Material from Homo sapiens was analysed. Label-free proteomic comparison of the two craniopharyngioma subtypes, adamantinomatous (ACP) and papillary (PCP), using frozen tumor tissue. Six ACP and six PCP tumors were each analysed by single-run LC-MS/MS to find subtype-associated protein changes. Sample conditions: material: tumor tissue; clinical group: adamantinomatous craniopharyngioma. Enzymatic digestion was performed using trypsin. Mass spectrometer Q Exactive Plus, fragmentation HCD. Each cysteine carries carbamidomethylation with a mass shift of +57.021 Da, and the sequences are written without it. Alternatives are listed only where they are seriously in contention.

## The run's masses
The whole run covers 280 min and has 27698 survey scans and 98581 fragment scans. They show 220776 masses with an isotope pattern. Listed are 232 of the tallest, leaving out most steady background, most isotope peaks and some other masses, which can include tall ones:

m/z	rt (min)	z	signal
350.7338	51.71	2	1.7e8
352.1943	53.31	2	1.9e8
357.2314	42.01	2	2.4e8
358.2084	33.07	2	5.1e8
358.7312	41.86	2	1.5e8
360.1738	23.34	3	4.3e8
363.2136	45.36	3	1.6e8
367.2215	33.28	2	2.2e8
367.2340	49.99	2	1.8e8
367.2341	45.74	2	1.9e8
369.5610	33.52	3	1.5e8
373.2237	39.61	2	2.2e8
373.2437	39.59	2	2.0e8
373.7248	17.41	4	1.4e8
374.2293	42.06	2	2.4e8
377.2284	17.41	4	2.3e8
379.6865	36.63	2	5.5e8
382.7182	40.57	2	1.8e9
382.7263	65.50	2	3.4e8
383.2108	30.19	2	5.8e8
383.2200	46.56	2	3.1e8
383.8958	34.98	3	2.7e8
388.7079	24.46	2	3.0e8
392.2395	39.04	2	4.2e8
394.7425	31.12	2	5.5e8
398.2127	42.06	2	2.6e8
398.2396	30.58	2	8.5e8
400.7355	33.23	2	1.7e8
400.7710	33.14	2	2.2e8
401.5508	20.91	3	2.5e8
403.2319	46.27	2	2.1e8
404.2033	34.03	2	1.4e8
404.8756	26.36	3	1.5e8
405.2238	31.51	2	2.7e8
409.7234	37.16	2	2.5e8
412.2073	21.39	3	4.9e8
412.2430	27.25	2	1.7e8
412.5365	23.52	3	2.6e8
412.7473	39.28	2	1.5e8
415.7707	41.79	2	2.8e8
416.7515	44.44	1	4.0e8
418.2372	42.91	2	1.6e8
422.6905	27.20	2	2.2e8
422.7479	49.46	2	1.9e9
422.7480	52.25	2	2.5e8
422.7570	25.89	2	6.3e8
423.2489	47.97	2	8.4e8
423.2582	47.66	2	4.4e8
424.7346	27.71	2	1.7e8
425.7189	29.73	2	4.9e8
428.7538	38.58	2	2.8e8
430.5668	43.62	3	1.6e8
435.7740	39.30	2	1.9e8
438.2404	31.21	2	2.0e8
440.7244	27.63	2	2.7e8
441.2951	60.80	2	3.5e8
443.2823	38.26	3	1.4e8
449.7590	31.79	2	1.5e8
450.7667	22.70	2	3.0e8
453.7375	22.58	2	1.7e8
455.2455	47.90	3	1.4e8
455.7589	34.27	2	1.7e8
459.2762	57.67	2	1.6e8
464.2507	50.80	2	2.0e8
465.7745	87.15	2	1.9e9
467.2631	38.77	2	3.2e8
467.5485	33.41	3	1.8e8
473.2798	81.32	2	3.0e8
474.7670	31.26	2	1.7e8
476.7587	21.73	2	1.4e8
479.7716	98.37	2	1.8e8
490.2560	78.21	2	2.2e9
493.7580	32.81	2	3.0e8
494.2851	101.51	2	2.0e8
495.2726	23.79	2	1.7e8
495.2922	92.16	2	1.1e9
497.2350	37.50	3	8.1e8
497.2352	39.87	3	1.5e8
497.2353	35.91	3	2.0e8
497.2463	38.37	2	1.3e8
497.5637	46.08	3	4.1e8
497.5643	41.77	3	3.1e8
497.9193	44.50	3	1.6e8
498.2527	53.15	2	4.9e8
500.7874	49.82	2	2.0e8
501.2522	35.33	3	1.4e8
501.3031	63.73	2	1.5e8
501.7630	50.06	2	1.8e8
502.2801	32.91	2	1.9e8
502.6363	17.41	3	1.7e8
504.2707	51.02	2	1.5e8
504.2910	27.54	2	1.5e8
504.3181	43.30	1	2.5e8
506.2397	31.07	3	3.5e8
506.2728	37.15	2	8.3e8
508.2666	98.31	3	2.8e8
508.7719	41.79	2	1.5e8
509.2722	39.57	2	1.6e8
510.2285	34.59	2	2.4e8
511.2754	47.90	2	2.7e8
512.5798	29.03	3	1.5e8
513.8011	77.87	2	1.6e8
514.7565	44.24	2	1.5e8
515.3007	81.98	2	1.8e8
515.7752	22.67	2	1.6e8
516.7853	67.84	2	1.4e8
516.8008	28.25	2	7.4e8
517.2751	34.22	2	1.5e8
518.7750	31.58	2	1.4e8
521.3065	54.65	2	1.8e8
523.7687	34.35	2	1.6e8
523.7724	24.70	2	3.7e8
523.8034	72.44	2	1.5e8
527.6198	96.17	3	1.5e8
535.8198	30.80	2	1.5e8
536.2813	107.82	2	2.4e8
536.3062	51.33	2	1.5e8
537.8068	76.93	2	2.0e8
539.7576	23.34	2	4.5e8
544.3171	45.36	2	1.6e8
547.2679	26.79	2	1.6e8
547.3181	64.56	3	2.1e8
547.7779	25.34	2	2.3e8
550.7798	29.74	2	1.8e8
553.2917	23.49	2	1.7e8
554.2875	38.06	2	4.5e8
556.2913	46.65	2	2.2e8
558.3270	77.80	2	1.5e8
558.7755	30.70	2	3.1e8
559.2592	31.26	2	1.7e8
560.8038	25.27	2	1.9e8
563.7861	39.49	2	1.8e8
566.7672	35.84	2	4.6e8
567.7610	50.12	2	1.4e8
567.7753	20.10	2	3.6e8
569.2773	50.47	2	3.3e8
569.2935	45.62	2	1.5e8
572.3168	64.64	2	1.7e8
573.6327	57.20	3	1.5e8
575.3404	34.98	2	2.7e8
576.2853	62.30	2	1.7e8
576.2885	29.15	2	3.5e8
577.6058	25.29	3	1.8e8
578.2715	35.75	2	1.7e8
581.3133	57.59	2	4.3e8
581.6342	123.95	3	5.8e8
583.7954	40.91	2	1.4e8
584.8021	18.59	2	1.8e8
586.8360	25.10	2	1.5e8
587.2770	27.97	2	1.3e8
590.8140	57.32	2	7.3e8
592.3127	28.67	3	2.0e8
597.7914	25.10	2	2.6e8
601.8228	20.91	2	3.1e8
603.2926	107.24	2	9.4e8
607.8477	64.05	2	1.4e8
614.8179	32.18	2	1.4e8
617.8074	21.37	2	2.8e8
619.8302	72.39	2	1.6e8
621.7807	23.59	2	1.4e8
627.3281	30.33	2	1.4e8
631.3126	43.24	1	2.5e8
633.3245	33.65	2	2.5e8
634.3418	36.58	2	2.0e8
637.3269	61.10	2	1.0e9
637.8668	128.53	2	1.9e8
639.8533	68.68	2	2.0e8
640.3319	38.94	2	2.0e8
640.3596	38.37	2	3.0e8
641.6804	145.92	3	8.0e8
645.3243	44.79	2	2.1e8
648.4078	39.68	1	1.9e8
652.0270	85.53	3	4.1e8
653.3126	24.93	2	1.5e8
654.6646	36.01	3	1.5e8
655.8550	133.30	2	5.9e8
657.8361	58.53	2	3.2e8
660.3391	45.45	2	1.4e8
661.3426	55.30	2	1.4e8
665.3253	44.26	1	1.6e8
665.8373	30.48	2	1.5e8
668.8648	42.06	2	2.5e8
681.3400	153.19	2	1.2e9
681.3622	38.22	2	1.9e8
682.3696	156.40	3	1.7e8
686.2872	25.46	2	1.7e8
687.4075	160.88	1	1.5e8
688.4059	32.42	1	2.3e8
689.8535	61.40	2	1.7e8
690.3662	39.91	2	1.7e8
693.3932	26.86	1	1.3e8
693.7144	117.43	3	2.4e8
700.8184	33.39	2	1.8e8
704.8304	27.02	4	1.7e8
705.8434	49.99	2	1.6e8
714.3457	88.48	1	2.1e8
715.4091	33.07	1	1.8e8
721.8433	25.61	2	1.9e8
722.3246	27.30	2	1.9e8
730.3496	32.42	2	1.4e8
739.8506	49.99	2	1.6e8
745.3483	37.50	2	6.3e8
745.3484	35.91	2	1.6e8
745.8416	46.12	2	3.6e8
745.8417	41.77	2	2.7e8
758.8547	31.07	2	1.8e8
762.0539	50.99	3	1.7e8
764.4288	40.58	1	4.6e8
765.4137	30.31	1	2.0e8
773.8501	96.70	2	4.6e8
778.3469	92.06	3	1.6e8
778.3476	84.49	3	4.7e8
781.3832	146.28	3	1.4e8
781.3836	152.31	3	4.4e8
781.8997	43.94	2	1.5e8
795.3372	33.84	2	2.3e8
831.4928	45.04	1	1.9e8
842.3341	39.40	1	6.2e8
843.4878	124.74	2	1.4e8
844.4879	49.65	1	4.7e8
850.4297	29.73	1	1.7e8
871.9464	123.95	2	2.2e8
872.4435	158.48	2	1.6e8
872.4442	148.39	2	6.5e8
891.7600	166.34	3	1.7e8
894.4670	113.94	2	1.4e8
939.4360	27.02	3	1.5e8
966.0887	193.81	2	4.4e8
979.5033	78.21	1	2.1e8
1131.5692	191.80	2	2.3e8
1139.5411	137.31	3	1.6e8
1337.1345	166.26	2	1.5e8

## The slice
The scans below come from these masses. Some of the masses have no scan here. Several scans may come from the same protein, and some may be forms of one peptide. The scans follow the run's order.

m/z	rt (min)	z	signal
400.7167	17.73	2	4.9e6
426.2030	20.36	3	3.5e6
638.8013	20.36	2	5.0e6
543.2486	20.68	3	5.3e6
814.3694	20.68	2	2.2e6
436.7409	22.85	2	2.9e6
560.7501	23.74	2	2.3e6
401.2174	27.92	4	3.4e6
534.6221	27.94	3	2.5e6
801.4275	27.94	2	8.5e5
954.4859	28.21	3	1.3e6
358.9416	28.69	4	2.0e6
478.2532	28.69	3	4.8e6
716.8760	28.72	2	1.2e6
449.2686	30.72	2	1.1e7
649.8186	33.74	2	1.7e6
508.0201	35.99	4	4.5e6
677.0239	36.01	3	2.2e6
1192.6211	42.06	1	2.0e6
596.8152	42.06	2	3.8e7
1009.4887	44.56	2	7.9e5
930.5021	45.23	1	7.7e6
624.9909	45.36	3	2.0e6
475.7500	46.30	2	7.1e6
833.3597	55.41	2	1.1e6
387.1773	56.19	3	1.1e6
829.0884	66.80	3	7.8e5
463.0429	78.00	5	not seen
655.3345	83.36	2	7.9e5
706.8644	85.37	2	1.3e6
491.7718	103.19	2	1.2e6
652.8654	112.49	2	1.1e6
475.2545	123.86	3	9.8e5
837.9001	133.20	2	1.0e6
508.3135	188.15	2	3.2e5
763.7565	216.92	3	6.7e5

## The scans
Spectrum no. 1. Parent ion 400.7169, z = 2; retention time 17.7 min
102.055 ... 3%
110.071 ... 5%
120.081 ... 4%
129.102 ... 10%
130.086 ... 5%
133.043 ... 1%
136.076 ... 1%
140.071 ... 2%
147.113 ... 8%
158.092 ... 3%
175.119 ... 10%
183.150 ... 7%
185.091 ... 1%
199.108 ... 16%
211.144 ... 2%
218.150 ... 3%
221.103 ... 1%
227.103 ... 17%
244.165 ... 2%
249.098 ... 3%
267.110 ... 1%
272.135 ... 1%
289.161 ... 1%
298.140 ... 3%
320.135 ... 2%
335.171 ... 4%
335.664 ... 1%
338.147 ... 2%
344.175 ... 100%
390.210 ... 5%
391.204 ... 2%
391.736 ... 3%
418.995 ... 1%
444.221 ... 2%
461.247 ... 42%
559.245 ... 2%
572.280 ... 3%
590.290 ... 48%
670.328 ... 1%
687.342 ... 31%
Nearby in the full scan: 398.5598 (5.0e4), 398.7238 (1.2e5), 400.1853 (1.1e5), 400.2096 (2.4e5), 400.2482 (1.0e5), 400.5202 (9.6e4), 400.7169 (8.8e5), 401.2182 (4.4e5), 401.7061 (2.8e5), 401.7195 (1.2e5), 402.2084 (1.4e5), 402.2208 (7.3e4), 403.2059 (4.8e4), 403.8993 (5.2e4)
Marked peaks:
175.119	y1 +R
289.161	y2 +N
390.210	y3 +T
461.247	y4 +A
590.290	y5 +E
687.342	y6 +P
344.175	y6++
211.144	b2 +IP
158.092	y1-NH3
272.135	y2-NH3
444.221	y4-NH3
572.280	y5-H2O
335.171	y6-H2O++
335.664	y6-NH3++
183.150	a2
199.108	int PE-CO
227.103	int PE
298.140	int PEA
102.055	imm. E
Top candidate: IPEATNR (99%)
Source protein: Antithrombin-III (SERPINC1, P01008)

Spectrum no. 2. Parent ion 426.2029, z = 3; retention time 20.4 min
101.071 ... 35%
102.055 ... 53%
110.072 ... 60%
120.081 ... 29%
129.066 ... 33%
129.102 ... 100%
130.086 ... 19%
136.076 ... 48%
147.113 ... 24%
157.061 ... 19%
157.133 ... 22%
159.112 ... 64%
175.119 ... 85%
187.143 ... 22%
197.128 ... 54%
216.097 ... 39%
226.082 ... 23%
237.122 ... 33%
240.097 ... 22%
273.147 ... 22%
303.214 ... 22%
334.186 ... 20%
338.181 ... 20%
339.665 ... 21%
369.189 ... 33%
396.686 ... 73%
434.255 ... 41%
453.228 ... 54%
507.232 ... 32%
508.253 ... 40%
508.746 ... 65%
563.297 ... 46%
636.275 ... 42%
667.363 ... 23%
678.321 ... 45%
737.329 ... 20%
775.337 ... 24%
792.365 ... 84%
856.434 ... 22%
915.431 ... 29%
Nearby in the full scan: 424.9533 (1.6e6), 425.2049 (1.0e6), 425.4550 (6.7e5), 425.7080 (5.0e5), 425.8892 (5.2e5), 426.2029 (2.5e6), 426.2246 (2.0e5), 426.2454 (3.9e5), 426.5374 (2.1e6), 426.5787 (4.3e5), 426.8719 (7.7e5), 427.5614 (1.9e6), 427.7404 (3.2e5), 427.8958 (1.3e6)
Marked peaks:
175.119	y1 +R
303.214	y2 +K
434.255	y3 +M
563.297	y4 +E
678.321	y5 +D
339.665	y5++
792.365	y6 +N
396.686	y6++
453.228	y7++ +I
273.147	y4-H2O++
775.337	y6-NH3
508.253	y8-H2O++
508.746	y8-NH3++
226.082	b2-H2O
216.097	a2
101.071	imm. Q
102.055	imm. E
Top candidate: NEQINDEMKR (99%)
Source protein: Secretogranin-2 (SCG2, P13521)

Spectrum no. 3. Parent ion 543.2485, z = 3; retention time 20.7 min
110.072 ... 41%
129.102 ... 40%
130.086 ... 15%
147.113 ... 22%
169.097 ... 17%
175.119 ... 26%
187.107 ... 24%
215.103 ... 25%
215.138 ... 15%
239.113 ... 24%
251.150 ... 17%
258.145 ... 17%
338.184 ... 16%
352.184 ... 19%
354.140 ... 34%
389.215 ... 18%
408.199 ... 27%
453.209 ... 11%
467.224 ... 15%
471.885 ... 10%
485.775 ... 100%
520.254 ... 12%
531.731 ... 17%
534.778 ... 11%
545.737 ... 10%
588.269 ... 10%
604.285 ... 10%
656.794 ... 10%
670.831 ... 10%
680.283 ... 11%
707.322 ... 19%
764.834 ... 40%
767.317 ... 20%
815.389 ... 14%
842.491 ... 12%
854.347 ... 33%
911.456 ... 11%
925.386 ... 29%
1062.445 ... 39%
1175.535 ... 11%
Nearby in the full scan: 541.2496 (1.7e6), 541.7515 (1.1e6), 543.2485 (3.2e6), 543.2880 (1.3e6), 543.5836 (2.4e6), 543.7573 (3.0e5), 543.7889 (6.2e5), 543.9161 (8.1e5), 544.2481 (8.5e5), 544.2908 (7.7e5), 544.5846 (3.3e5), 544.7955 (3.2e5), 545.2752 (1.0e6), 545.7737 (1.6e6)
Marked peaks:
147.113	y1 +K
389.215	y3 +NQ
520.254	y4 +M
680.283	y5 +C
767.317	y6 +S
854.347	y7 +S
925.386	y8 +A
1062.445	y9 +H
531.731	y9++
1175.535	y10 +I
588.269	y10++
656.794	y11++ +H
707.322	y12++ +T
471.885	y12+++
764.834	y13++ +D
215.103	b2 +VD
453.209	b4 +TH
352.184	b6++ +IH
129.102	y1-H2O
130.086	y1-NH3
258.145	y2-NH3
545.737	b10-H2O++
187.107	a2
239.113	int TH
251.150	int HI
354.140	int DTH
467.224	int DTHI
110.072	imm. H
Top candidate: VDTHIHASSCMNQK (99%)
Source protein: AMP deaminase 2 (AMPD2, Q01433)

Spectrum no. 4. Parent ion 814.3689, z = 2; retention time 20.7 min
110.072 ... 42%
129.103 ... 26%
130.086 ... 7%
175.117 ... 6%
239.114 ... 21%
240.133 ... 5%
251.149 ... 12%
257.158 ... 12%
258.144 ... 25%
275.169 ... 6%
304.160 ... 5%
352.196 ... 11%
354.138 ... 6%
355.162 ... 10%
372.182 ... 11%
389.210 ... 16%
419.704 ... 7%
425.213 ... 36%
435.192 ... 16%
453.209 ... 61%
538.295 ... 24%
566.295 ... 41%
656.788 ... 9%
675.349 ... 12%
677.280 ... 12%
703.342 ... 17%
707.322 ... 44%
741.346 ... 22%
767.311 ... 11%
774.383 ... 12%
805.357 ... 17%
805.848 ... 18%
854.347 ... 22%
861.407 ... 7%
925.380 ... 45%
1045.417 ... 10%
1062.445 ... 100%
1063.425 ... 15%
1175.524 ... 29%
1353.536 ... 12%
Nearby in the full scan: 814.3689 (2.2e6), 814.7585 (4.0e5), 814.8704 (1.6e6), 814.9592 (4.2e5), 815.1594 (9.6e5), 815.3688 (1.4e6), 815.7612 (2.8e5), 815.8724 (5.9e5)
The same neutral mass as scan 3, at another charge and at about the same time. Shared peaks include scan 3's y3, y6, y7, y8, y9, y10, y11++ and y12++.
Marked peaks:
275.169	y2 +QK
389.210	y3 +N
767.311	y6 +SCM
854.347	y7 +S
925.380	y8 +A
1062.445	y9 +H
1175.524	y10 +I
656.788	y11++ +H
707.322	y12++ +T
453.209	b4
566.295	b5 +I
703.342	b6 +H
774.383	b7 +A
861.407	b8 +S
1353.536	b12
677.280	b12++
129.103	y1-H2O
130.086	y1-NH3
257.158	y2-H2O
258.144	y2-NH3
372.182	y3-NH3
1045.417	y9-NH3
435.192	b4-H2O
425.213	a4
538.295	a5
675.349	a6
805.357	prec-H2O++
805.848	prec-NH3++
239.114	int TH
251.149	int HI
352.196	int THI
354.138	int DTH
110.072	imm. H
Top candidate: VDTHIHASSCMNQK (99%)
Source protein: AMP deaminase 2 (AMPD2, Q01433)

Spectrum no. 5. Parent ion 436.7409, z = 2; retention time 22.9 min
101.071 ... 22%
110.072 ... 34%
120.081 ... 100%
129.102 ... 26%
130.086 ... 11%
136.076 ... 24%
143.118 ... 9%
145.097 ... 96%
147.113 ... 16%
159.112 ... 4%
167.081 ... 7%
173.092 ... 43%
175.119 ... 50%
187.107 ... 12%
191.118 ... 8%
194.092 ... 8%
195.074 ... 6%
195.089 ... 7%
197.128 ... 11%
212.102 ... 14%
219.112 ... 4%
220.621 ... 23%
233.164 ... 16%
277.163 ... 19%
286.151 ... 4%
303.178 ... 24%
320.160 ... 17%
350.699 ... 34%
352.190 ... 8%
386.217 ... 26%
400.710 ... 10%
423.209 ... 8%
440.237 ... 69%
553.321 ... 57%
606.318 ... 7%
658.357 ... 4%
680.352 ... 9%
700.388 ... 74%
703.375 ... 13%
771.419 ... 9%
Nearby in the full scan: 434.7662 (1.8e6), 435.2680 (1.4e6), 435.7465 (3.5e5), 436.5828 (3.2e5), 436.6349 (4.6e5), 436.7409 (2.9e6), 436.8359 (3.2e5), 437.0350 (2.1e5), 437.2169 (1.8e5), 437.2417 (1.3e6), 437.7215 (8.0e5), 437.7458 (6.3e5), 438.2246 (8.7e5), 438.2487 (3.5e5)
Marked peaks:
175.119	y1 +R
303.178	y2 +Q
440.237	y3 +H
553.321	y4 +L
277.163	y4++
700.388	y5 +F
350.699	y5++
771.419	y6 +A
386.217	y6++
173.092	b2 +TA
320.160	b3 +F
286.151	y2-NH3
423.209	y3-NH3
680.352	b6-H2O
145.097	a2
191.118	int AF-CO
219.112	int AF
101.071	imm. Q
110.072	imm. H
120.081	imm. F
Top candidate: TAFLHQR (99%)
Source protein: Alpha-N-acetylneuraminate alpha-2,8-sialyltransferase ST8SIA3 (ST8SIA3, O43173)

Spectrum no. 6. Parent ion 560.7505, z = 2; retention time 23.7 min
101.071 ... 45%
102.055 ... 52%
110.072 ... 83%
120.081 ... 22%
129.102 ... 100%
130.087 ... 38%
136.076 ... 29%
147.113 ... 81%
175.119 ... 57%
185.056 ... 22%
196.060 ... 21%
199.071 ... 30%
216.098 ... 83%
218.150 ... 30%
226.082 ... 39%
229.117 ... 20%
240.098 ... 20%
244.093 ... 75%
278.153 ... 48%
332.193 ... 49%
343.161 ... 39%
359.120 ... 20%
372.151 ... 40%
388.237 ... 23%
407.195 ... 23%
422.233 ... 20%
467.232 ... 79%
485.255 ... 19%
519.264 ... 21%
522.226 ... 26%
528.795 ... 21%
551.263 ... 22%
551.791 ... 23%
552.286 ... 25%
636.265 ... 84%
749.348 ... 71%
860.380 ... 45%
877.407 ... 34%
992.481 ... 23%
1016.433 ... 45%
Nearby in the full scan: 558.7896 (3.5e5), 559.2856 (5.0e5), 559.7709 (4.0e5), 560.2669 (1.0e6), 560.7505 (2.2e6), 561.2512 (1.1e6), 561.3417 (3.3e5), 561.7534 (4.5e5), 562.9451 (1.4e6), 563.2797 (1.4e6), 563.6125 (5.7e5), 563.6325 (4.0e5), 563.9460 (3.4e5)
Relative to scan 2, the neutral mass is about 156.10 Da lighter. Shifted by that mass: that scan's y2 to 147.113 (y1 here), y3 to 278.153 (y2 here), y4 to 407.195 (y3 here), y5 to 522.226 (y4 here), y6 to 636.265 (y5 here).
Marked peaks:
147.113	y1 +K
278.153	y2 +M
407.195	y3 +E
522.226	y4 +D
636.265	y5 +N
749.348	y6 +I
877.407	y7 +Q
244.093	b2 +NE
372.151	b3 +Q
129.102	y1-H2O
130.087	y1-NH3
860.380	y7-NH3
226.082	b2-H2O
216.098	a2
343.161	int IND
359.120	int NDE
101.071	imm. Q
102.055	imm. E
Top candidate: NEQINDEMK (99%)
Source protein: Secretogranin-2 (SCG2, P13521)

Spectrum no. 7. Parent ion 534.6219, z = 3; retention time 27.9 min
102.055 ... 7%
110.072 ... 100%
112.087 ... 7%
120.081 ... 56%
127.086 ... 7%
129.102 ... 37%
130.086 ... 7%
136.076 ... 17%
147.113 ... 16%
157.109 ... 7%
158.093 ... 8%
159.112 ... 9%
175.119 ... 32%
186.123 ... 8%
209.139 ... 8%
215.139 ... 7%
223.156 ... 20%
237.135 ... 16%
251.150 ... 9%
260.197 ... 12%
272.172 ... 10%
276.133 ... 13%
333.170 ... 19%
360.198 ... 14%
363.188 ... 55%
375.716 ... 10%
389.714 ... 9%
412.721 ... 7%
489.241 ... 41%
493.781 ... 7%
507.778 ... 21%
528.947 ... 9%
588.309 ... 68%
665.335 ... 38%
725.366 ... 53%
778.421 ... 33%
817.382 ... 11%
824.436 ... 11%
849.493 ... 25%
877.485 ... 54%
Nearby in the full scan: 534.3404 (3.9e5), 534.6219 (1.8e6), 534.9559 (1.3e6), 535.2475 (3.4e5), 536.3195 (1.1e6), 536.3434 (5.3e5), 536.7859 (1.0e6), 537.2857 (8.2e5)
Marked peaks:
175.119	y1 +R
360.198	y3 +QG
489.241	y4 +E
588.309	y5 +V
725.366	y6 +H
363.188	y6++
824.436	y7 +V
412.721	y7++
665.335	b5
333.170	b5++
778.421	b6 +I
389.714	b6++
877.485	b7 +V
507.778	b8++ +H
157.109	y1-H2O
158.093	y1-NH3
849.493	a7
528.947	prec-NH3+++
209.139	int VH-CO
223.156	int HL-CO
237.135	int VH
251.150	int HL
102.055	imm. E
110.072	imm. H
112.087	imm. R-NH3
Top candidate: RHLEEIVHVEQGR (99%)
Source protein: AMP deaminase 2 (AMPD2, Q01433)

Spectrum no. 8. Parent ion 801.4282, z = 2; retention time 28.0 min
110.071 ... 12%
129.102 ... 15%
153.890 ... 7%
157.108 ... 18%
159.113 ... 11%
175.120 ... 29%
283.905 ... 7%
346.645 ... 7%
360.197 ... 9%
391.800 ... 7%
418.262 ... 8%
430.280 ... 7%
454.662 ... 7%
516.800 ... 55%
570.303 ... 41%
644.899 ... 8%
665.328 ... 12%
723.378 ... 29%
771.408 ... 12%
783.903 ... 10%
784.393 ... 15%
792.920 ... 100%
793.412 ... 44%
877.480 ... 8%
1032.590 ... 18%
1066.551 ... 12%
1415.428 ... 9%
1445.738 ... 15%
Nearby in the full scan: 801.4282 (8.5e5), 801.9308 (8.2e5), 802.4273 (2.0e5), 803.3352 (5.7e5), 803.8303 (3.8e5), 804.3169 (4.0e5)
Same neutral mass as scan 7, in a different charge state and at about the same time. Recurring here: scan 7's b5, b7, y1 and y3.
Marked peaks:
175.120	y1 +R
360.197	y3 +QG
1066.551	y9
1445.738	y12 +HLE
723.378	y12++
665.328	b5
877.480	b7 +IV
157.108	y1-H2O
570.303	y5-H2O
792.920	prec-NH3++
110.071	imm. H
Top candidate: RHLEEIVHVEQGR (99%)
Source protein: AMP deaminase 2 (AMPD2, Q01433)

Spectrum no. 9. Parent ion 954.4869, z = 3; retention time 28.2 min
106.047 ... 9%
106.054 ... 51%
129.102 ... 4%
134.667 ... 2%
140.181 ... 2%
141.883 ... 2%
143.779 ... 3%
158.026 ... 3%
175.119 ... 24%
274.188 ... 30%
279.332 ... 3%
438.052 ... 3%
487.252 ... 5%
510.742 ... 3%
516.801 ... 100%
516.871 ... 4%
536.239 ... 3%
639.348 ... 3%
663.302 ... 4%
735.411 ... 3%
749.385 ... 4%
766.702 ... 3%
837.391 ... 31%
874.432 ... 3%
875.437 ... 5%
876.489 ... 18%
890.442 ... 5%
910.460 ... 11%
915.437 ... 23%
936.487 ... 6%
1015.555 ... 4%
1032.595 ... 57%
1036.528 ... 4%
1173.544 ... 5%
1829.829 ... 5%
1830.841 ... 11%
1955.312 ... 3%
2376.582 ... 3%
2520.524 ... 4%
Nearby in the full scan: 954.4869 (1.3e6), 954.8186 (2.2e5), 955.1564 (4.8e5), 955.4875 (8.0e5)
Marked peaks:
175.119	y1 +R
1032.595	y8
516.801	y8++
1829.829	b14
915.437	b14++
1830.841	b14 isotope
Top candidate: KESCITYHLLYFNCALRWFALR (25%)
Source protein: ATP-binding cassette sub-family C member 12 (ABCC12, Q96J65), if the peptide is right

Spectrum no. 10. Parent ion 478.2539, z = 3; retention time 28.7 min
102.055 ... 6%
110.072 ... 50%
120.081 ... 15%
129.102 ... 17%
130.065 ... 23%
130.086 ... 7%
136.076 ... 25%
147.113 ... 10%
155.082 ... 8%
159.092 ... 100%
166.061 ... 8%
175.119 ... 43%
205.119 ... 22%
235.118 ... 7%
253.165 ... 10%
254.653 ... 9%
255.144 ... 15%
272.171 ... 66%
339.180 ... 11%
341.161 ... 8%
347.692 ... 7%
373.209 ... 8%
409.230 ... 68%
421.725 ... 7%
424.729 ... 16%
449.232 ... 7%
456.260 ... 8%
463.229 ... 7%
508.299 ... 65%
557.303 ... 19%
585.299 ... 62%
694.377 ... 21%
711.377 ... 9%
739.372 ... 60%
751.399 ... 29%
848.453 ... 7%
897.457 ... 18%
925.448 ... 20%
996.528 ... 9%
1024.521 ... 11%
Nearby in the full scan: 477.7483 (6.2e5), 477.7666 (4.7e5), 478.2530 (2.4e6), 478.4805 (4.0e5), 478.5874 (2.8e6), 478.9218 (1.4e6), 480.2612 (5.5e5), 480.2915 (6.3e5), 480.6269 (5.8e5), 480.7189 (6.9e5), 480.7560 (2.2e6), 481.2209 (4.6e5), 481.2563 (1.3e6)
Marked peaks:
175.119	y1 +R
272.171	y2 +P
409.230	y3 +H
205.119	y3++
508.299	y4 +V
254.653	y4++
694.377	y5 +W
347.692	y5++
751.399	y6 +G
848.453	y7 +P
424.729	y7++
456.260	b4
585.299	b5 +E
739.372	b7 +PG
925.448	b8 +W
463.229	b8++
1024.521	b9 +V
255.144	y2-NH3
339.180	y5-NH3++
253.165	b2-NH3
557.303	a5
711.377	a7
897.457	a8
996.528	a9
155.082	int PG
235.118	int HP
341.161	int PGW
102.055	imm. E
110.072	imm. H
159.092	imm. W
Top candidate: LREGEPGWVHPR (99%)
Source protein: Galactosylgalactosylxylosylprotein 3-beta-glucuronosyltransferase 3 (B3GAT3, O94766)

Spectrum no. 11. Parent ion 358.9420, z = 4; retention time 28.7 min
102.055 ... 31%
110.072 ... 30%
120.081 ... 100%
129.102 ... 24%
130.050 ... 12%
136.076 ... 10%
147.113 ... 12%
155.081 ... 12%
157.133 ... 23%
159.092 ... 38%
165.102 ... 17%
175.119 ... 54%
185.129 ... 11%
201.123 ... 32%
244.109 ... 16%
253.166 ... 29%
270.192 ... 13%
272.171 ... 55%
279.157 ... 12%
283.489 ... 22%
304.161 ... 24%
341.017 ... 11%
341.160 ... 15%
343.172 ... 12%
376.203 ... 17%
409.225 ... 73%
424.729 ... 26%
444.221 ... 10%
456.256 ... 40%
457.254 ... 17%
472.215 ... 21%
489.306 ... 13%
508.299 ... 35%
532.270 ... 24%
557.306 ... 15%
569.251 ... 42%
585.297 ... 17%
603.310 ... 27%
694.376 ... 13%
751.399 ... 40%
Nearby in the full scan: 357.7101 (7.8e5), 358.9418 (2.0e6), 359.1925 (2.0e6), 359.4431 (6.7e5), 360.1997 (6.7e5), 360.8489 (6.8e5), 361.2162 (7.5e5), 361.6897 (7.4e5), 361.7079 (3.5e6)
Same neutral mass as scan 10, at another charge and at about the same time. Shared peaks include scan 10's b4, b5, y1, y2, y4, y5, y6 and y7++.
Marked peaks:
175.119	y1 +R
272.171	y2 +P
508.299	y4 +VH
694.376	y5 +W
751.399	y6 +G
376.203	y6++
424.729	y7++ +P
283.489	y7+++
270.192	b2 +LR
456.256	b4 +EG
585.297	b5 +E
253.166	b2-NH3
557.306	a5
155.081	int PG
244.109	int GW
341.160	int PGW
343.172	int REG
472.215	int REGE
102.055	imm. E
110.072	imm. H
159.092	imm. W
Top candidate: LREGEPGWVHPR (99%)
Source protein: Galactosylgalactosylxylosylprotein 3-beta-glucuronosyltransferase 3 (B3GAT3, O94766)

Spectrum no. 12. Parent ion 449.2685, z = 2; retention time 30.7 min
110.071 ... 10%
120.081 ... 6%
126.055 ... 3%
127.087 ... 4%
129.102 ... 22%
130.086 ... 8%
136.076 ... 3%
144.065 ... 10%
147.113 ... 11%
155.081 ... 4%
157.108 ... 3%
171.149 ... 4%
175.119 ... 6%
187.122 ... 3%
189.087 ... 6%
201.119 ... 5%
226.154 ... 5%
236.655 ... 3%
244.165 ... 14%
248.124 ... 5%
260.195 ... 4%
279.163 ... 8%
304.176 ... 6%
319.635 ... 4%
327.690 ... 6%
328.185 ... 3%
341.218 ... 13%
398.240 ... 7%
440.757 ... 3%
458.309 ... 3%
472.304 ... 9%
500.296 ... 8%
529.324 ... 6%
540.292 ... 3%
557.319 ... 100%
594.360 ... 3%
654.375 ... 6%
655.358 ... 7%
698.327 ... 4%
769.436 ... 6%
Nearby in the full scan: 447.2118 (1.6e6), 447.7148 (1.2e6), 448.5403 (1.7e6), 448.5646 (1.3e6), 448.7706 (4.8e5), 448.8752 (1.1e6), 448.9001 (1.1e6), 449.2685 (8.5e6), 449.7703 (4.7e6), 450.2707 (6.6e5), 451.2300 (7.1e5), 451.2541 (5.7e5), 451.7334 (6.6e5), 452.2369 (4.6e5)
Marked peaks:
147.113	y1 +K
244.165	y2 +P
341.218	y3 +P
398.240	y4 +G
594.360	y6 +PV
304.176	b2 +RF
500.296	b4 +PV
557.319	b5 +G
279.163	b5++
654.375	b6 +P
327.690	b6++
129.102	y1-H2O
130.086	y1-NH3
226.154	y2-H2O
540.292	b5-NH3
472.304	a4
529.324	a5
440.757	prec-NH3++
127.087	int GP-CO
155.081	int GP
120.081	imm. F
Top candidate: RFPVGPPK (99%)
Source protein: Secretogranin-2 (SCG2, P13521)

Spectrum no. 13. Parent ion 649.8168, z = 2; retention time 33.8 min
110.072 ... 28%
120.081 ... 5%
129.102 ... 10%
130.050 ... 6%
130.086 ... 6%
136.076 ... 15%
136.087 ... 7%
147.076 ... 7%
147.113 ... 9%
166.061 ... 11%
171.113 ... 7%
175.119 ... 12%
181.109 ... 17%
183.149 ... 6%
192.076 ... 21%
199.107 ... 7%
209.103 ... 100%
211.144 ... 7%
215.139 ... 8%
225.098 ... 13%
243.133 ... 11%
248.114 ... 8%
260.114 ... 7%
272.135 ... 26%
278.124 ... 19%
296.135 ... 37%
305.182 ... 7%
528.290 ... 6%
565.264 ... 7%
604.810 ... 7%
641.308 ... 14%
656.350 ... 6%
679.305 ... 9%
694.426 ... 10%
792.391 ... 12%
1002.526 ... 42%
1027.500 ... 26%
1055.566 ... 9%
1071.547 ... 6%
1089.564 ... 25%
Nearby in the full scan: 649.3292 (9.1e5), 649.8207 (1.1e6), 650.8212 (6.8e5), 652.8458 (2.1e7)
Marked peaks:
175.119	y1 +R
1027.500	y8
272.135	b2 +RD
641.308	prec-NH3++
136.076	imm. Y
Top candidate: RDPVVAYYCR (60%)
Source protein: Vacuolar protein sorting-associated protein VTA1 homolog (VTA1, Q9NP79), if the peptide is right

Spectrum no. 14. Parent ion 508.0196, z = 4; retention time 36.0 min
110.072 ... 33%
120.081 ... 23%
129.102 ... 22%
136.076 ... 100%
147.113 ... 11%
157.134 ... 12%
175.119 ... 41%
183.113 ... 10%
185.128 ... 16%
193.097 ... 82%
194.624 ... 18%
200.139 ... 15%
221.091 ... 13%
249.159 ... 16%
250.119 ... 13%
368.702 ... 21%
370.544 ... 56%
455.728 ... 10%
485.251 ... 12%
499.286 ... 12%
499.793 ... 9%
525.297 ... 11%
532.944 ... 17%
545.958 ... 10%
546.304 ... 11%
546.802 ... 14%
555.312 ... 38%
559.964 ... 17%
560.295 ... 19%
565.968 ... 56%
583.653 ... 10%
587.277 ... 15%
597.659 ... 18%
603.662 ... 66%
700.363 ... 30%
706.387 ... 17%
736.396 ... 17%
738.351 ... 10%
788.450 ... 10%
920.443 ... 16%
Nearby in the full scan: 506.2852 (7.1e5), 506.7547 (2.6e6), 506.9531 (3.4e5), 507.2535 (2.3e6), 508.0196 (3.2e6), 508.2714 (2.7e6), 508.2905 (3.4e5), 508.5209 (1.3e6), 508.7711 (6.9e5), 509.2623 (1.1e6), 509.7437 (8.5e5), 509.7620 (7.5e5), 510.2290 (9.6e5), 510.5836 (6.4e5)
Marked peaks:
175.119	y1 +R
194.624	y3++ +GR
555.312	y9++
370.544	y9+++
532.944	y13+++
565.968	y14+++ +V
603.662	y15+++ +I
221.091	b2 +GY
920.443	b8
546.304	y9-H2O++
546.802	y9-NH3++
193.097	a2
136.076	imm. Y
Top candidate: GYIVTDRDPLRPEEGRR (90%)
Source protein: Receptor-type tyrosine-protein phosphatase N2 (PTPRN2, Q92932)

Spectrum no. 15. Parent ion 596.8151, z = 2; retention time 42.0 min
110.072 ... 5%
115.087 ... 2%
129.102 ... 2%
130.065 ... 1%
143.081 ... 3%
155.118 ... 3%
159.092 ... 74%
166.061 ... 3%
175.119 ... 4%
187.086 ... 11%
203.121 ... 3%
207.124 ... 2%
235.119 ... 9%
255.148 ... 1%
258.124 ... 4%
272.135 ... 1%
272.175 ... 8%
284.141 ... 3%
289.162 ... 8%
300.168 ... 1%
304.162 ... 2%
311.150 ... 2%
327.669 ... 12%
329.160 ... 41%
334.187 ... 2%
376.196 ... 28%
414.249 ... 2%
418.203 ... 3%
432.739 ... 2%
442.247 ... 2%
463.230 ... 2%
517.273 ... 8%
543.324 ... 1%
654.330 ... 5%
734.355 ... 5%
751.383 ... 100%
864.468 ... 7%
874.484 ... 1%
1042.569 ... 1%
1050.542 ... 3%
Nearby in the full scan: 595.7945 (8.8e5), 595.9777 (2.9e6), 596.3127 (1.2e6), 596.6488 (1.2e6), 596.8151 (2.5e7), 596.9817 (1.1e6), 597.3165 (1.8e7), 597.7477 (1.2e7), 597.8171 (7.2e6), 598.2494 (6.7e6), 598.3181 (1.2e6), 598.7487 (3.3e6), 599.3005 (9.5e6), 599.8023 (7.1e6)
Marked peaks:
175.119	y1 +R
289.162	y2 +N
418.203	y3 +E
517.273	y4 +V
654.330	y5 +H
327.669	y5++
751.383	y6 +P
376.196	y6++
864.468	y7 +I
432.739	y7++
1050.542	y8 +W
143.081	b2 +AA
329.160	b3 +W
442.247	b4 +I
272.135	y2-NH3
734.355	y6-NH3
311.150	b3-H2O
115.087	a2
414.249	a4
207.124	int PH-CO
235.119	int PH
258.124	int AW
272.175	int WI-CO
300.168	int WI
334.187	int PHV
463.230	int PHVE
110.072	imm. H
159.092	imm. W
Top candidate: AAWIPHVENR (99%)
Source protein: Secretogranin-2 (SCG2, P13521)

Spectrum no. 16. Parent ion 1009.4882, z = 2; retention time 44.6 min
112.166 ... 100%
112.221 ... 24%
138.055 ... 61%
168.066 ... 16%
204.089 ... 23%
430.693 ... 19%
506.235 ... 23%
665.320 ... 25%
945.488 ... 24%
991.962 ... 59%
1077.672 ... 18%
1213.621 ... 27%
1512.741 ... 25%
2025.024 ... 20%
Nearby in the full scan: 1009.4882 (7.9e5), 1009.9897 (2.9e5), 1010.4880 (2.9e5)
Marked peaks: no ion series assigned
Top candidate: not identified

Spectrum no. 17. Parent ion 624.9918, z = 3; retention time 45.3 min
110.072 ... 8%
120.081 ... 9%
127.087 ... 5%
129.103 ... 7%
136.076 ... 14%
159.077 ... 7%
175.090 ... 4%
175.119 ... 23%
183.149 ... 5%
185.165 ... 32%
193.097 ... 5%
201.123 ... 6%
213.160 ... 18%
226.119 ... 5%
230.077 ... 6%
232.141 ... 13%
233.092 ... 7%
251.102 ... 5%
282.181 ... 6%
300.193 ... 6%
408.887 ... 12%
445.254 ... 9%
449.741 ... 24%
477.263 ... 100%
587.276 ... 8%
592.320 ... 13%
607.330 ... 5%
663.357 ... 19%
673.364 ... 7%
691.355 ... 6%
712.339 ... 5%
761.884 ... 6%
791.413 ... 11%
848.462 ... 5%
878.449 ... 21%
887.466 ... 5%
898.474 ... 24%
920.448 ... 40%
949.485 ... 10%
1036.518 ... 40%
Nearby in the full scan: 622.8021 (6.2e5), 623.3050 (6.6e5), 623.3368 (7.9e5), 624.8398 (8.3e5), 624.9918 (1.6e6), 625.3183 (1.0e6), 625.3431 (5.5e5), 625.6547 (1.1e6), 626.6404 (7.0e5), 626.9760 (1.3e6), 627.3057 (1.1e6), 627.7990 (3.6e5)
Compared with scan 14, the neutral mass is about 156.10 Da lighter. Shared peaks include that scan's b8 and y1. Shifted by that mass, divided by the ion's charge: scan 14's y9++ to 477.263 (y8++ here).
Marked peaks:
175.119	y1 +R
232.141	y2 +G
587.276	y5 +PEE
477.263	y8++ +PLR
920.448	b8
761.884	y13-NH3++
193.097	a2
136.076	imm. Y
Top candidate: GYIVTDRDPLRPEEGR (90%)
Source protein: Receptor-type tyrosine-protein phosphatase N2 (PTPRN2, Q92932)

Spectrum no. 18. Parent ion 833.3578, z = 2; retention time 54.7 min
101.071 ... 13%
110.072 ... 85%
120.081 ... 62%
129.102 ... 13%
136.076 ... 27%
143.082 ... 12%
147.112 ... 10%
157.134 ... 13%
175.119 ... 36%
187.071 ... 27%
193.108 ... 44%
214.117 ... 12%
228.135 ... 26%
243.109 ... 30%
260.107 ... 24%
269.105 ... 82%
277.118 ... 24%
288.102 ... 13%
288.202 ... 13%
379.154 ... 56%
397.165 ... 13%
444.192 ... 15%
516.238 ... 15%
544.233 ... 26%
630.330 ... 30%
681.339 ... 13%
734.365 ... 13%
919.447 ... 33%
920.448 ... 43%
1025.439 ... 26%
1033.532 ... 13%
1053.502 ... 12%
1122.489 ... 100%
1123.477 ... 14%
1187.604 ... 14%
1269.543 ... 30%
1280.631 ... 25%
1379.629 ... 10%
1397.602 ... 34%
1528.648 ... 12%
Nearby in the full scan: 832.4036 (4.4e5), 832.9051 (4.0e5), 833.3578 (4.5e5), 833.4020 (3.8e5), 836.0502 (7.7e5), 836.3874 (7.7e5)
Marked peaks:
175.119	y1 +R
1025.439	y8
1122.489	y9 +P
1269.543	y10 +F
1397.602	y11 +Q
1528.648	y12 +M
269.105	b2 +HM
397.165	b3 +Q
544.233	b4 +F
1379.629	y11-H2O
379.154	b3-H2O
516.238	a4
260.107	int MQ
101.071	imm. Q
110.072	imm. H
120.081	imm. F
136.076	imm. Y
Top candidate: HMQFPPMYEENSR (99%)
Source protein: Secretogranin-2 (SCG2, P13521)

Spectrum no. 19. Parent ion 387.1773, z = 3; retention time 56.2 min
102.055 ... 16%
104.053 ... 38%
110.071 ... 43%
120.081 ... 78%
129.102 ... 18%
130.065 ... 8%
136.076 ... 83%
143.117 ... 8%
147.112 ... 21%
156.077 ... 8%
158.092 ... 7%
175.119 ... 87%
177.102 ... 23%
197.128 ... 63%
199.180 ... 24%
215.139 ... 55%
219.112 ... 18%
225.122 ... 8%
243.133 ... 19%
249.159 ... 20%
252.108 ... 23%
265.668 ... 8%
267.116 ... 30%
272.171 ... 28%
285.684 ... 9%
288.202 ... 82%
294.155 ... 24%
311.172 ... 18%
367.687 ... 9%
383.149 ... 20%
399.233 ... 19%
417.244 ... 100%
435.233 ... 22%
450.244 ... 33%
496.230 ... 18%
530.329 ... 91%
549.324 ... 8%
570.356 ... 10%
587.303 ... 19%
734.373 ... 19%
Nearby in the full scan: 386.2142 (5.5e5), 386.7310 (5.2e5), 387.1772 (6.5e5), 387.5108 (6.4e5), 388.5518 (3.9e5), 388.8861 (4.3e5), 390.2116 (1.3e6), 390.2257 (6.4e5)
Marked peaks:
175.119	y1 +R
450.244	y4 +AGF
587.303	y5 +H
294.155	y5++
734.373	y6 +F
367.687	y6++
158.092	y1-NH3
267.116	a2
104.053	imm. M
110.071	imm. H
120.081	imm. F
136.076	imm. Y
Top candidate: MYMFHAGFR (99%)
Source protein: Alpha-N-acetylneuraminate alpha-2,8-sialyltransferase ST8SIA3 (ST8SIA3, O43173)

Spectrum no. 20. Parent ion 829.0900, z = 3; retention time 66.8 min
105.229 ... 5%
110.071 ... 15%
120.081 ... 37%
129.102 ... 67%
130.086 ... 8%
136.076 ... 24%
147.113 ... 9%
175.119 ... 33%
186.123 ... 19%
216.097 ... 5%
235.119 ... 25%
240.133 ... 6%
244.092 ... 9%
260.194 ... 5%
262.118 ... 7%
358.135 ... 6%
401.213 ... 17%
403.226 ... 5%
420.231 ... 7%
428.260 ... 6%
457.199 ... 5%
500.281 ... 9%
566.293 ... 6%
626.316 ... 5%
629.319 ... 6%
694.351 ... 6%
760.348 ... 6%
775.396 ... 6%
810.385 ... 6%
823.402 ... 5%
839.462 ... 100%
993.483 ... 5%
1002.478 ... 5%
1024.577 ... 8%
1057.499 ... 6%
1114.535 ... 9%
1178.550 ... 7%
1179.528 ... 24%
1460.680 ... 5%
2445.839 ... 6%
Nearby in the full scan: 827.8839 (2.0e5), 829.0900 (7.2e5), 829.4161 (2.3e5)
Marked peaks:
175.119	y1 +R
401.213	y3 +PE
500.281	y4 +V
629.319	y5 +E
839.462	y7 +PL
420.231	y7++
1024.577	y9 +GK
1114.535	y20++
760.348	b7
1002.478	b9 +IE
1460.680	b13
823.402	b15++ +GK
626.316	y11-NH3++
240.133	b2-NH3
120.081	b2-H2O++
186.123	int GK
216.097	int QD-CO
244.092	int QD
Top candidate: KQDTGETIELTEDGKPLEVPER via the M+1 peak (90%)
Source protein: Vesicular glutamate transporter 2 (SLC17A6, Q9P2U8)

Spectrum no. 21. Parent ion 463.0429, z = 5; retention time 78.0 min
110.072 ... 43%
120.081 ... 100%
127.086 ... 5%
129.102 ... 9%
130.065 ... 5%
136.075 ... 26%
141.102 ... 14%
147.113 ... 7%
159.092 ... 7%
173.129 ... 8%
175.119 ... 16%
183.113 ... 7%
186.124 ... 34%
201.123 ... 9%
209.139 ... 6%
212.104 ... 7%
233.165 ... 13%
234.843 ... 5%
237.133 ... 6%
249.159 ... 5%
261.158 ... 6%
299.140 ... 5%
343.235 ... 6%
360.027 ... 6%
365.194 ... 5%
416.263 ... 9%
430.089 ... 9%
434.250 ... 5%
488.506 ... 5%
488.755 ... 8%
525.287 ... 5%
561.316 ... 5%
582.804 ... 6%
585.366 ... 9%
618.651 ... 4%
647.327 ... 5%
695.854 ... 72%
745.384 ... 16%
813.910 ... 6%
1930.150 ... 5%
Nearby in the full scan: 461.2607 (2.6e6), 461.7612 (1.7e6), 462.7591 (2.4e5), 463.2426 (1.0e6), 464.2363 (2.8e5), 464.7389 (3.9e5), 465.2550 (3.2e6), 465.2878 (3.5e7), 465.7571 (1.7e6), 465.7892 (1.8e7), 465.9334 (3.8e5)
Marked peaks:
175.119	y1 +R
416.263	y4 +GAI
525.287	y9++
582.804	y10++ +D
647.327	y11++ +E
695.854	y12++ +P
745.384	y13++ +V
813.910	y14++ +H
618.651	y16+++ +NL
186.124	a2
209.139	int HV-CO
212.104	int PN
237.133	int HV
365.194	int NLH
561.316	int PNLHV
110.072	imm. H
120.081	imm. F
159.092	imm. W
Top candidate: NVFPNLHVPEDRPGWHGAIR (90%)
Source protein: Polypeptide N-acetylgalactosaminyltransferase 4 (GALNT4, Q8N4A0)

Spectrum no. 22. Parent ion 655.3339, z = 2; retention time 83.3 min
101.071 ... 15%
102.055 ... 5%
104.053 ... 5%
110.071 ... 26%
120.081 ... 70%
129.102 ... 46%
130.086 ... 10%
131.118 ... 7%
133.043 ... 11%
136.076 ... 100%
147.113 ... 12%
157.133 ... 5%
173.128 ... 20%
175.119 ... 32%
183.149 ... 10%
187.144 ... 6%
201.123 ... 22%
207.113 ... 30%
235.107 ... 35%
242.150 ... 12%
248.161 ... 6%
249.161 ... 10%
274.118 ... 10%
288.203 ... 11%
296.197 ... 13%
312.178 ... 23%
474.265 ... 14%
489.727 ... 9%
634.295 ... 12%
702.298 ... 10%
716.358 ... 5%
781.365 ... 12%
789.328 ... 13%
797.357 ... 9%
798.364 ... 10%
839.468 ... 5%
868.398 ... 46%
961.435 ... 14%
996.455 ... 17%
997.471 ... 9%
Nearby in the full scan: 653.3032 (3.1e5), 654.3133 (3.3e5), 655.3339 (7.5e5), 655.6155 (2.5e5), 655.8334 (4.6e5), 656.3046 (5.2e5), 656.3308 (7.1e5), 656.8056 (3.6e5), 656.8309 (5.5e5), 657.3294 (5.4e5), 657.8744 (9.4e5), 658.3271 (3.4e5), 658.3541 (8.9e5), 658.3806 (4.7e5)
Marked peaks:
175.119	y1 +R
474.265	y4 +PTT
634.295	y5 +C
781.365	y6 +F
868.398	y7 +S
996.455	y8 +Q
201.123	b2 +LS
489.727	y8-H2O++
296.197	b3-H2O
173.128	a2
101.071	imm. Q
120.081	imm. F
133.043	imm. C(cam)
Top candidate: LSLQSFCPTTR (99%)
Source protein: AMP deaminase 2 (AMPD2, Q01433)

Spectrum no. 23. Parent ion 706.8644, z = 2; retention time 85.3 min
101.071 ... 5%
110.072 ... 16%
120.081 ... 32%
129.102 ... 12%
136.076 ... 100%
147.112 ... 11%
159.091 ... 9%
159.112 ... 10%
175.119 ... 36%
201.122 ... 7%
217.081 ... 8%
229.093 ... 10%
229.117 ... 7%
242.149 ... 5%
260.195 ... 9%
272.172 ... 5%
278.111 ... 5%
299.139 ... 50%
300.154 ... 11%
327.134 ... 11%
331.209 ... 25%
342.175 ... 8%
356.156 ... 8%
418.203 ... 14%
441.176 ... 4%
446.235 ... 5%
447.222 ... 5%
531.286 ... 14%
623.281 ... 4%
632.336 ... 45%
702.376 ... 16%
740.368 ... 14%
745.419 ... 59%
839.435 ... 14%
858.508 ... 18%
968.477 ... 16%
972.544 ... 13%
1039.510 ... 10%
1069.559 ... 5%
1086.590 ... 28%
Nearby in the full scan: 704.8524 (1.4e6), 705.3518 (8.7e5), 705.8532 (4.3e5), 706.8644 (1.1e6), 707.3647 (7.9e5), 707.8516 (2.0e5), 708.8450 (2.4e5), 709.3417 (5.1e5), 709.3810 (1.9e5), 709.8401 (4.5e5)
Marked peaks:
175.119	y1 +R
418.203	y3 +QD
531.286	y4 +I
632.336	y5 +T
745.419	y6 +L
858.508	y7 +L
972.544	y8 +N
1086.590	y9 +N
327.134	b2 +YY
441.176	b3 +N
1069.559	y9-NH3
299.139	a2
229.093	int NN
242.149	int IQ
278.111	int YN
342.175	int NNL
101.071	imm. Q
136.076	imm. Y
Top candidate: YYNNLLTIQDR (99%)
Source protein: Alpha-N-acetylneuraminate alpha-2,8-sialyltransferase ST8SIA3 (ST8SIA3, O43173)

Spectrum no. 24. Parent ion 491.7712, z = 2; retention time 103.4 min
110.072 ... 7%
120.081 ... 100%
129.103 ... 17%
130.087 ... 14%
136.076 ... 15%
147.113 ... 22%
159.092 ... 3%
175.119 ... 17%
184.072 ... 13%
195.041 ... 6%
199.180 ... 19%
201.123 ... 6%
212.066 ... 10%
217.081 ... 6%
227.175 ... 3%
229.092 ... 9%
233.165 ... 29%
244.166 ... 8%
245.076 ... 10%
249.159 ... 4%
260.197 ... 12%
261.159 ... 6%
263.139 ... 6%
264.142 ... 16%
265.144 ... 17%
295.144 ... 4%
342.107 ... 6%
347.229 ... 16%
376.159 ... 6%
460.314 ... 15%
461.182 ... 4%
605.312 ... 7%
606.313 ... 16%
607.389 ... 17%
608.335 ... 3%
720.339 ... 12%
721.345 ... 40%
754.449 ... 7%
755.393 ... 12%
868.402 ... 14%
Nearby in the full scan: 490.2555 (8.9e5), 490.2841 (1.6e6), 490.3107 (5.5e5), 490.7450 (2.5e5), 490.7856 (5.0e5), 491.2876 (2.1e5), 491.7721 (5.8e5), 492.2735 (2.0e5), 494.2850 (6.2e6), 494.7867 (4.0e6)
Marked peaks:
147.113	y1 +K
260.197	y2 +L
347.229	y3 +S
460.314	y4 +L
754.449	y6 +FF
229.092	b2 +NN
376.159	b3 +F
129.103	y1-H2O
130.087	y1-NH3
212.066	b2-NH3
201.123	int LS
233.165	int FL-CO
261.159	int FL
295.144	int FF
120.081	imm. F
Top candidate: NNFFLSLK (99%)
Source protein: Alpha-N-acetylneuraminate alpha-2,8-sialyltransferase ST8SIA3 (ST8SIA3, O43173)

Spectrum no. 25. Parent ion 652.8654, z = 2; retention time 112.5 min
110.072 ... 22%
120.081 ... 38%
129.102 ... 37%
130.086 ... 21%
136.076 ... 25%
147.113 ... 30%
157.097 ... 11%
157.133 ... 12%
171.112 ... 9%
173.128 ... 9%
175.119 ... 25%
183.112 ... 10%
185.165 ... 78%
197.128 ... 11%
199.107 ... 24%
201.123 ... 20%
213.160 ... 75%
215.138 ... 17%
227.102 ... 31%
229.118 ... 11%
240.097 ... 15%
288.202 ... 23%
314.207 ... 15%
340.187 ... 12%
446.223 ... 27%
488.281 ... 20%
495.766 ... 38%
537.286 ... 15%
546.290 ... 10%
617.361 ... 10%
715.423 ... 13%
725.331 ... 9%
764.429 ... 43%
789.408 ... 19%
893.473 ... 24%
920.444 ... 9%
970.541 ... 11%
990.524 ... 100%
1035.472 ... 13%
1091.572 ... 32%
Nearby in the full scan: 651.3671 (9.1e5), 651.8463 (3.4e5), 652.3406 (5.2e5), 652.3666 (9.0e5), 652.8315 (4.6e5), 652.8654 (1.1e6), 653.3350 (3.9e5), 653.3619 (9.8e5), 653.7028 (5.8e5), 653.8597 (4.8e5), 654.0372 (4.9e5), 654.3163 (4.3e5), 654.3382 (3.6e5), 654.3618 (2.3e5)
Marked peaks:
175.119	y1 +R
288.202	y2 +L
488.281	y4 +AE
764.429	y6 +LY
893.473	y7 +E
990.524	y8 +P
495.766	y8++
1091.572	y9 +T
546.290	y9++
213.160	b2 +VL
314.207	b3 +T
537.286	y9-H2O++
185.165	a2
171.112	int TP-CO
197.128	int LT-H2O
199.107	int TP
215.138	int LT
227.102	int PE
340.187	int PEL
136.076	imm. Y
Top candidate: VLTPELYAELR via the M+1 peak (90%)
Source protein: Creatine kinase B-type (CKB, P12277)

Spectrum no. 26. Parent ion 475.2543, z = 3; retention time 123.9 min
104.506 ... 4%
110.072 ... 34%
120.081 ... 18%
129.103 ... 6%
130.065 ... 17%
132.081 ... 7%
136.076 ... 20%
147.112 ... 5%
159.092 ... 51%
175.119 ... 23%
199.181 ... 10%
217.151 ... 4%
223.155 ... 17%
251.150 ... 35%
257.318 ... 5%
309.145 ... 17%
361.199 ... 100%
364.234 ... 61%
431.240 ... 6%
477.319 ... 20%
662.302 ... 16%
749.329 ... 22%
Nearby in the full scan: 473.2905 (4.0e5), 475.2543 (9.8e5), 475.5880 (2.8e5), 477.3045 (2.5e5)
Marked peaks:
175.119	y1 +R
361.199	y2 +W
662.302	y4 +WD
749.329	y5 +S
364.234	b3 +ILH
477.319	b4 +L
199.181	a2
223.155	int LH-CO
251.150	int LH
110.072	imm. H
159.092	imm. W
Top candidate: ILHLPTSWDWR (98%)
Source protein: Dipeptidyl peptidase 1 (CTSC, P53634)

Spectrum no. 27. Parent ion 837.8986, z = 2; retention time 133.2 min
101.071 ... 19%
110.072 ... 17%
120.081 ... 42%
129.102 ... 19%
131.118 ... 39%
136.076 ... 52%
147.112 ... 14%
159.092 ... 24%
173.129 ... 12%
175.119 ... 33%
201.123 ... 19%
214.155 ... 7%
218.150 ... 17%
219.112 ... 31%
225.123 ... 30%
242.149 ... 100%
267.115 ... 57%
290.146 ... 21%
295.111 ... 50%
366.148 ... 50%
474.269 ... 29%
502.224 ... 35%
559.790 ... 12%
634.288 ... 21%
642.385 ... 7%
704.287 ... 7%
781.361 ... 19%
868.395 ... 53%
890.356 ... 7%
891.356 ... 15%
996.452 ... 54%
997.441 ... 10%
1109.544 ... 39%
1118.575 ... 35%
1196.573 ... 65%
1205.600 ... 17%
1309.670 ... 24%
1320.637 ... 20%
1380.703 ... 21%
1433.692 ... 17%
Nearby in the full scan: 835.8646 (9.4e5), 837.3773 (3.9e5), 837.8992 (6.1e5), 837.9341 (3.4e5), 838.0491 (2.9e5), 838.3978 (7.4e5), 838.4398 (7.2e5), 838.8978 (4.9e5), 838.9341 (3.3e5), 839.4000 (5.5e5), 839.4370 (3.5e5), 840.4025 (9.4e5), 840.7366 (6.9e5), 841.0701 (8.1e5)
Compared with scan 22, this peptide measures about 365.13 Da heavier. Shared peaks include that scan's y1, y4, y5, y6, y7 and y8.
Marked peaks:
175.119	y1 +R
474.269	y4 +PTT
634.288	y5 +C
781.361	y6 +F
868.395	y7 +S
996.452	y8 +Q
1109.544	y9 +L
1196.573	y10 +S
1309.670	y11 +L
1380.703	y12 +A
295.111	b2 +YM
366.148	b3 +A
267.115	a2
173.129	int LS-CO
201.123	int LS
214.155	int LQ-CO
242.149	int LQ
101.071	imm. Q
120.081	imm. F
136.076	imm. Y
Top candidate: YMALSLQSFCPTTR (99%)
Source protein: AMP deaminase 2 (AMPD2, Q01433)

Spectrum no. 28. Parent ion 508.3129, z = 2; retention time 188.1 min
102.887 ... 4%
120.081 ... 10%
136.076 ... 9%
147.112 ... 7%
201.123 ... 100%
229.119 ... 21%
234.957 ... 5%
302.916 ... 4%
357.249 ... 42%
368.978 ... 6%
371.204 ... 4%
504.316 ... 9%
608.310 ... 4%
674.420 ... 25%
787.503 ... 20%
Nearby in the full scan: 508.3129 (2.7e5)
Marked peaks:
147.112	y1 +K
357.249	y3 +PI
504.316	y4 +F
674.420	y6 +GI
787.503	y7 +L
229.119	b2 +DI
201.123	a2
120.081	imm. F
Top candidate: DILGIFPIK (99%)
Source protein: Very-long-chain (3R)-3-hydroxyacyl-CoA dehydratase 4 (HACD4, Q5VWC8)

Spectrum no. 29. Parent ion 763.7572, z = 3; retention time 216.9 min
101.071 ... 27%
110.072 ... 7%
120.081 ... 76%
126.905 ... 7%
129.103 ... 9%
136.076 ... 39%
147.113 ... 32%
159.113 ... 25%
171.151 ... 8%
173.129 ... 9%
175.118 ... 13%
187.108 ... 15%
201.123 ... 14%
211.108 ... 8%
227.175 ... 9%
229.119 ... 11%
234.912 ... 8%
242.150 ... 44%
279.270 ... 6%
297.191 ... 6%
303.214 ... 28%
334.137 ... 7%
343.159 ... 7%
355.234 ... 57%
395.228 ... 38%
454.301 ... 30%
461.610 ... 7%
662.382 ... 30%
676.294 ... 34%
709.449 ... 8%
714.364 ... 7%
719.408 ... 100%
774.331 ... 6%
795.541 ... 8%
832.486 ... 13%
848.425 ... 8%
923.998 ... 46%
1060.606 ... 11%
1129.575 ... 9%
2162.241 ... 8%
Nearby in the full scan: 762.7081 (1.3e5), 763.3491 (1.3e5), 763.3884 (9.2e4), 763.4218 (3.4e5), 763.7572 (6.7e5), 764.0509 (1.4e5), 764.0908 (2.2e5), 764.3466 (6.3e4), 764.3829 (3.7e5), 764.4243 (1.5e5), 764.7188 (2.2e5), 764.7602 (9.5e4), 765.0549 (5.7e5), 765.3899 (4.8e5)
Marked peaks:
147.113	y1 +K
395.228	y3 +TF
662.382	y6 +PAV
719.408	y7 +G
832.486	y8 +L
1060.606	y10 +EV
227.175	b2 +LL
355.234	b3 +Q
454.301	b4 +V
1129.575	b11
129.103	y1-H2O
173.129	int VT-CO
201.123	int VT
211.108	int VE-H2O
229.119	int VE
242.150	int LQ
334.137	int FAD
343.159	int PSSA
101.071	imm. Q
120.081	imm. F
Top candidate: LLQVPSSAFADVEVLGPAVTFK via the M+1 peak (90%)
Source protein: Receptor-type tyrosine-protein phosphatase N2 (PTPRN2, Q92932)

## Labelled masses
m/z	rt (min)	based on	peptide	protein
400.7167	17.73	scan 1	IPEATNR	SERPINC1
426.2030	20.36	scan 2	NEQINDEMKR	SCG2
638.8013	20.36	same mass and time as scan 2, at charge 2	NEQINDEMKR	SCG2
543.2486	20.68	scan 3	VDTHIHASSCMNQK	AMPD2
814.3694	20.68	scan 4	VDTHIHASSCMNQK	AMPD2
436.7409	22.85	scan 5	TAFLHQR	ST8SIA3
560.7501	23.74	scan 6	NEQINDEMK	SCG2
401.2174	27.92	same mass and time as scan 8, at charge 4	RHLEEIVHVEQGR	AMPD2
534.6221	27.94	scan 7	RHLEEIVHVEQGR	AMPD2
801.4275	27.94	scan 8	RHLEEIVHVEQGR	AMPD2
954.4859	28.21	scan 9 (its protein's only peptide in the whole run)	KESCITYHLLYFNCALRWFALR (only a guess)	ABCC12, if the peptide is right (rests on one peptide)
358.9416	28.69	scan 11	LREGEPGWVHPR	B3GAT3
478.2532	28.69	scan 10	LREGEPGWVHPR	B3GAT3
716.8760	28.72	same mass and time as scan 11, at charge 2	LREGEPGWVHPR	B3GAT3
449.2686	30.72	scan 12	RFPVGPPK	SCG2
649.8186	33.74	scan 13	RDPVVAYYCR (uncertain)	VTA1, if the peptide is right
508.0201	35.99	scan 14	GYIVTDRDPLRPEEGRR	PTPRN2
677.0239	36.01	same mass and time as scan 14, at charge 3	GYIVTDRDPLRPEEGRR	PTPRN2
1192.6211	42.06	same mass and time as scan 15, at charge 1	AAWIPHVENR	SCG2
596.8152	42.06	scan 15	AAWIPHVENR	SCG2
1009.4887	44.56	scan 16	not assigned	-
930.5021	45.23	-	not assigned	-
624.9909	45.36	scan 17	GYIVTDRDPLRPEEGR	PTPRN2
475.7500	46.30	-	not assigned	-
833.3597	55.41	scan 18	HMQFPPMYEENSR	SCG2
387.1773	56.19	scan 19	MYMFHAGFR	ST8SIA3
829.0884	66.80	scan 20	KQDTGETIELTEDGKPLEVPER via the M+1 peak	SLC17A6
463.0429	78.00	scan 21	NVFPNLHVPEDRPGWHGAIR	GALNT4
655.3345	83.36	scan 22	LSLQSFCPTTR	AMPD2
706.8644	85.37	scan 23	YYNNLLTIQDR	ST8SIA3
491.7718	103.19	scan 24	NNFFLSLK	ST8SIA3
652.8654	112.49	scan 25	VLTPELYAELR via the M+1 peak	CKB
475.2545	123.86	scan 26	ILHLPTSWDWR	CTSC
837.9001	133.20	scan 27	YMALSLQSFCPTTR	AMPD2
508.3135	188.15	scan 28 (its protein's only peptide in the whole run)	DILGIFPIK	HACD4 (rests on one peptide)
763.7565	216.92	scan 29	LLQVPSSAFADVEVLGPAVTFK via the M+1 peak	PTPRN2

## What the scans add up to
- Scans 2, 6, 12, 15 and 18: 5 peptides of Secretogranin-2 (SCG2, P13521). These scans cover residues 163-175, 275-284, 481-490 and 568-575 of its 617 residues.
- Scans 3, 4, 7, 8, 22 and 27: 4 peptides of AMP deaminase 2 (AMPD2, Q01433). These scans cover residues 200-213, 361-374 and 386-398 of its 825 residues.
- Scans 5, 19, 23 and 24: 4 peptides of Alpha-N-acetylneuraminate alpha-2,8-sialyltransferase ST8SIA3 (ST8SIA3, O43173). These scans cover residues 52-60, 95-101 and 218-236 of its 380 residues.
- Scans 14, 17 and 29: 3 peptides of Receptor-type tyrosine-protein phosphatase N2 (PTPRN2, Q92932). These scans cover residues 512-528 and 536-557 of its 1015 residues.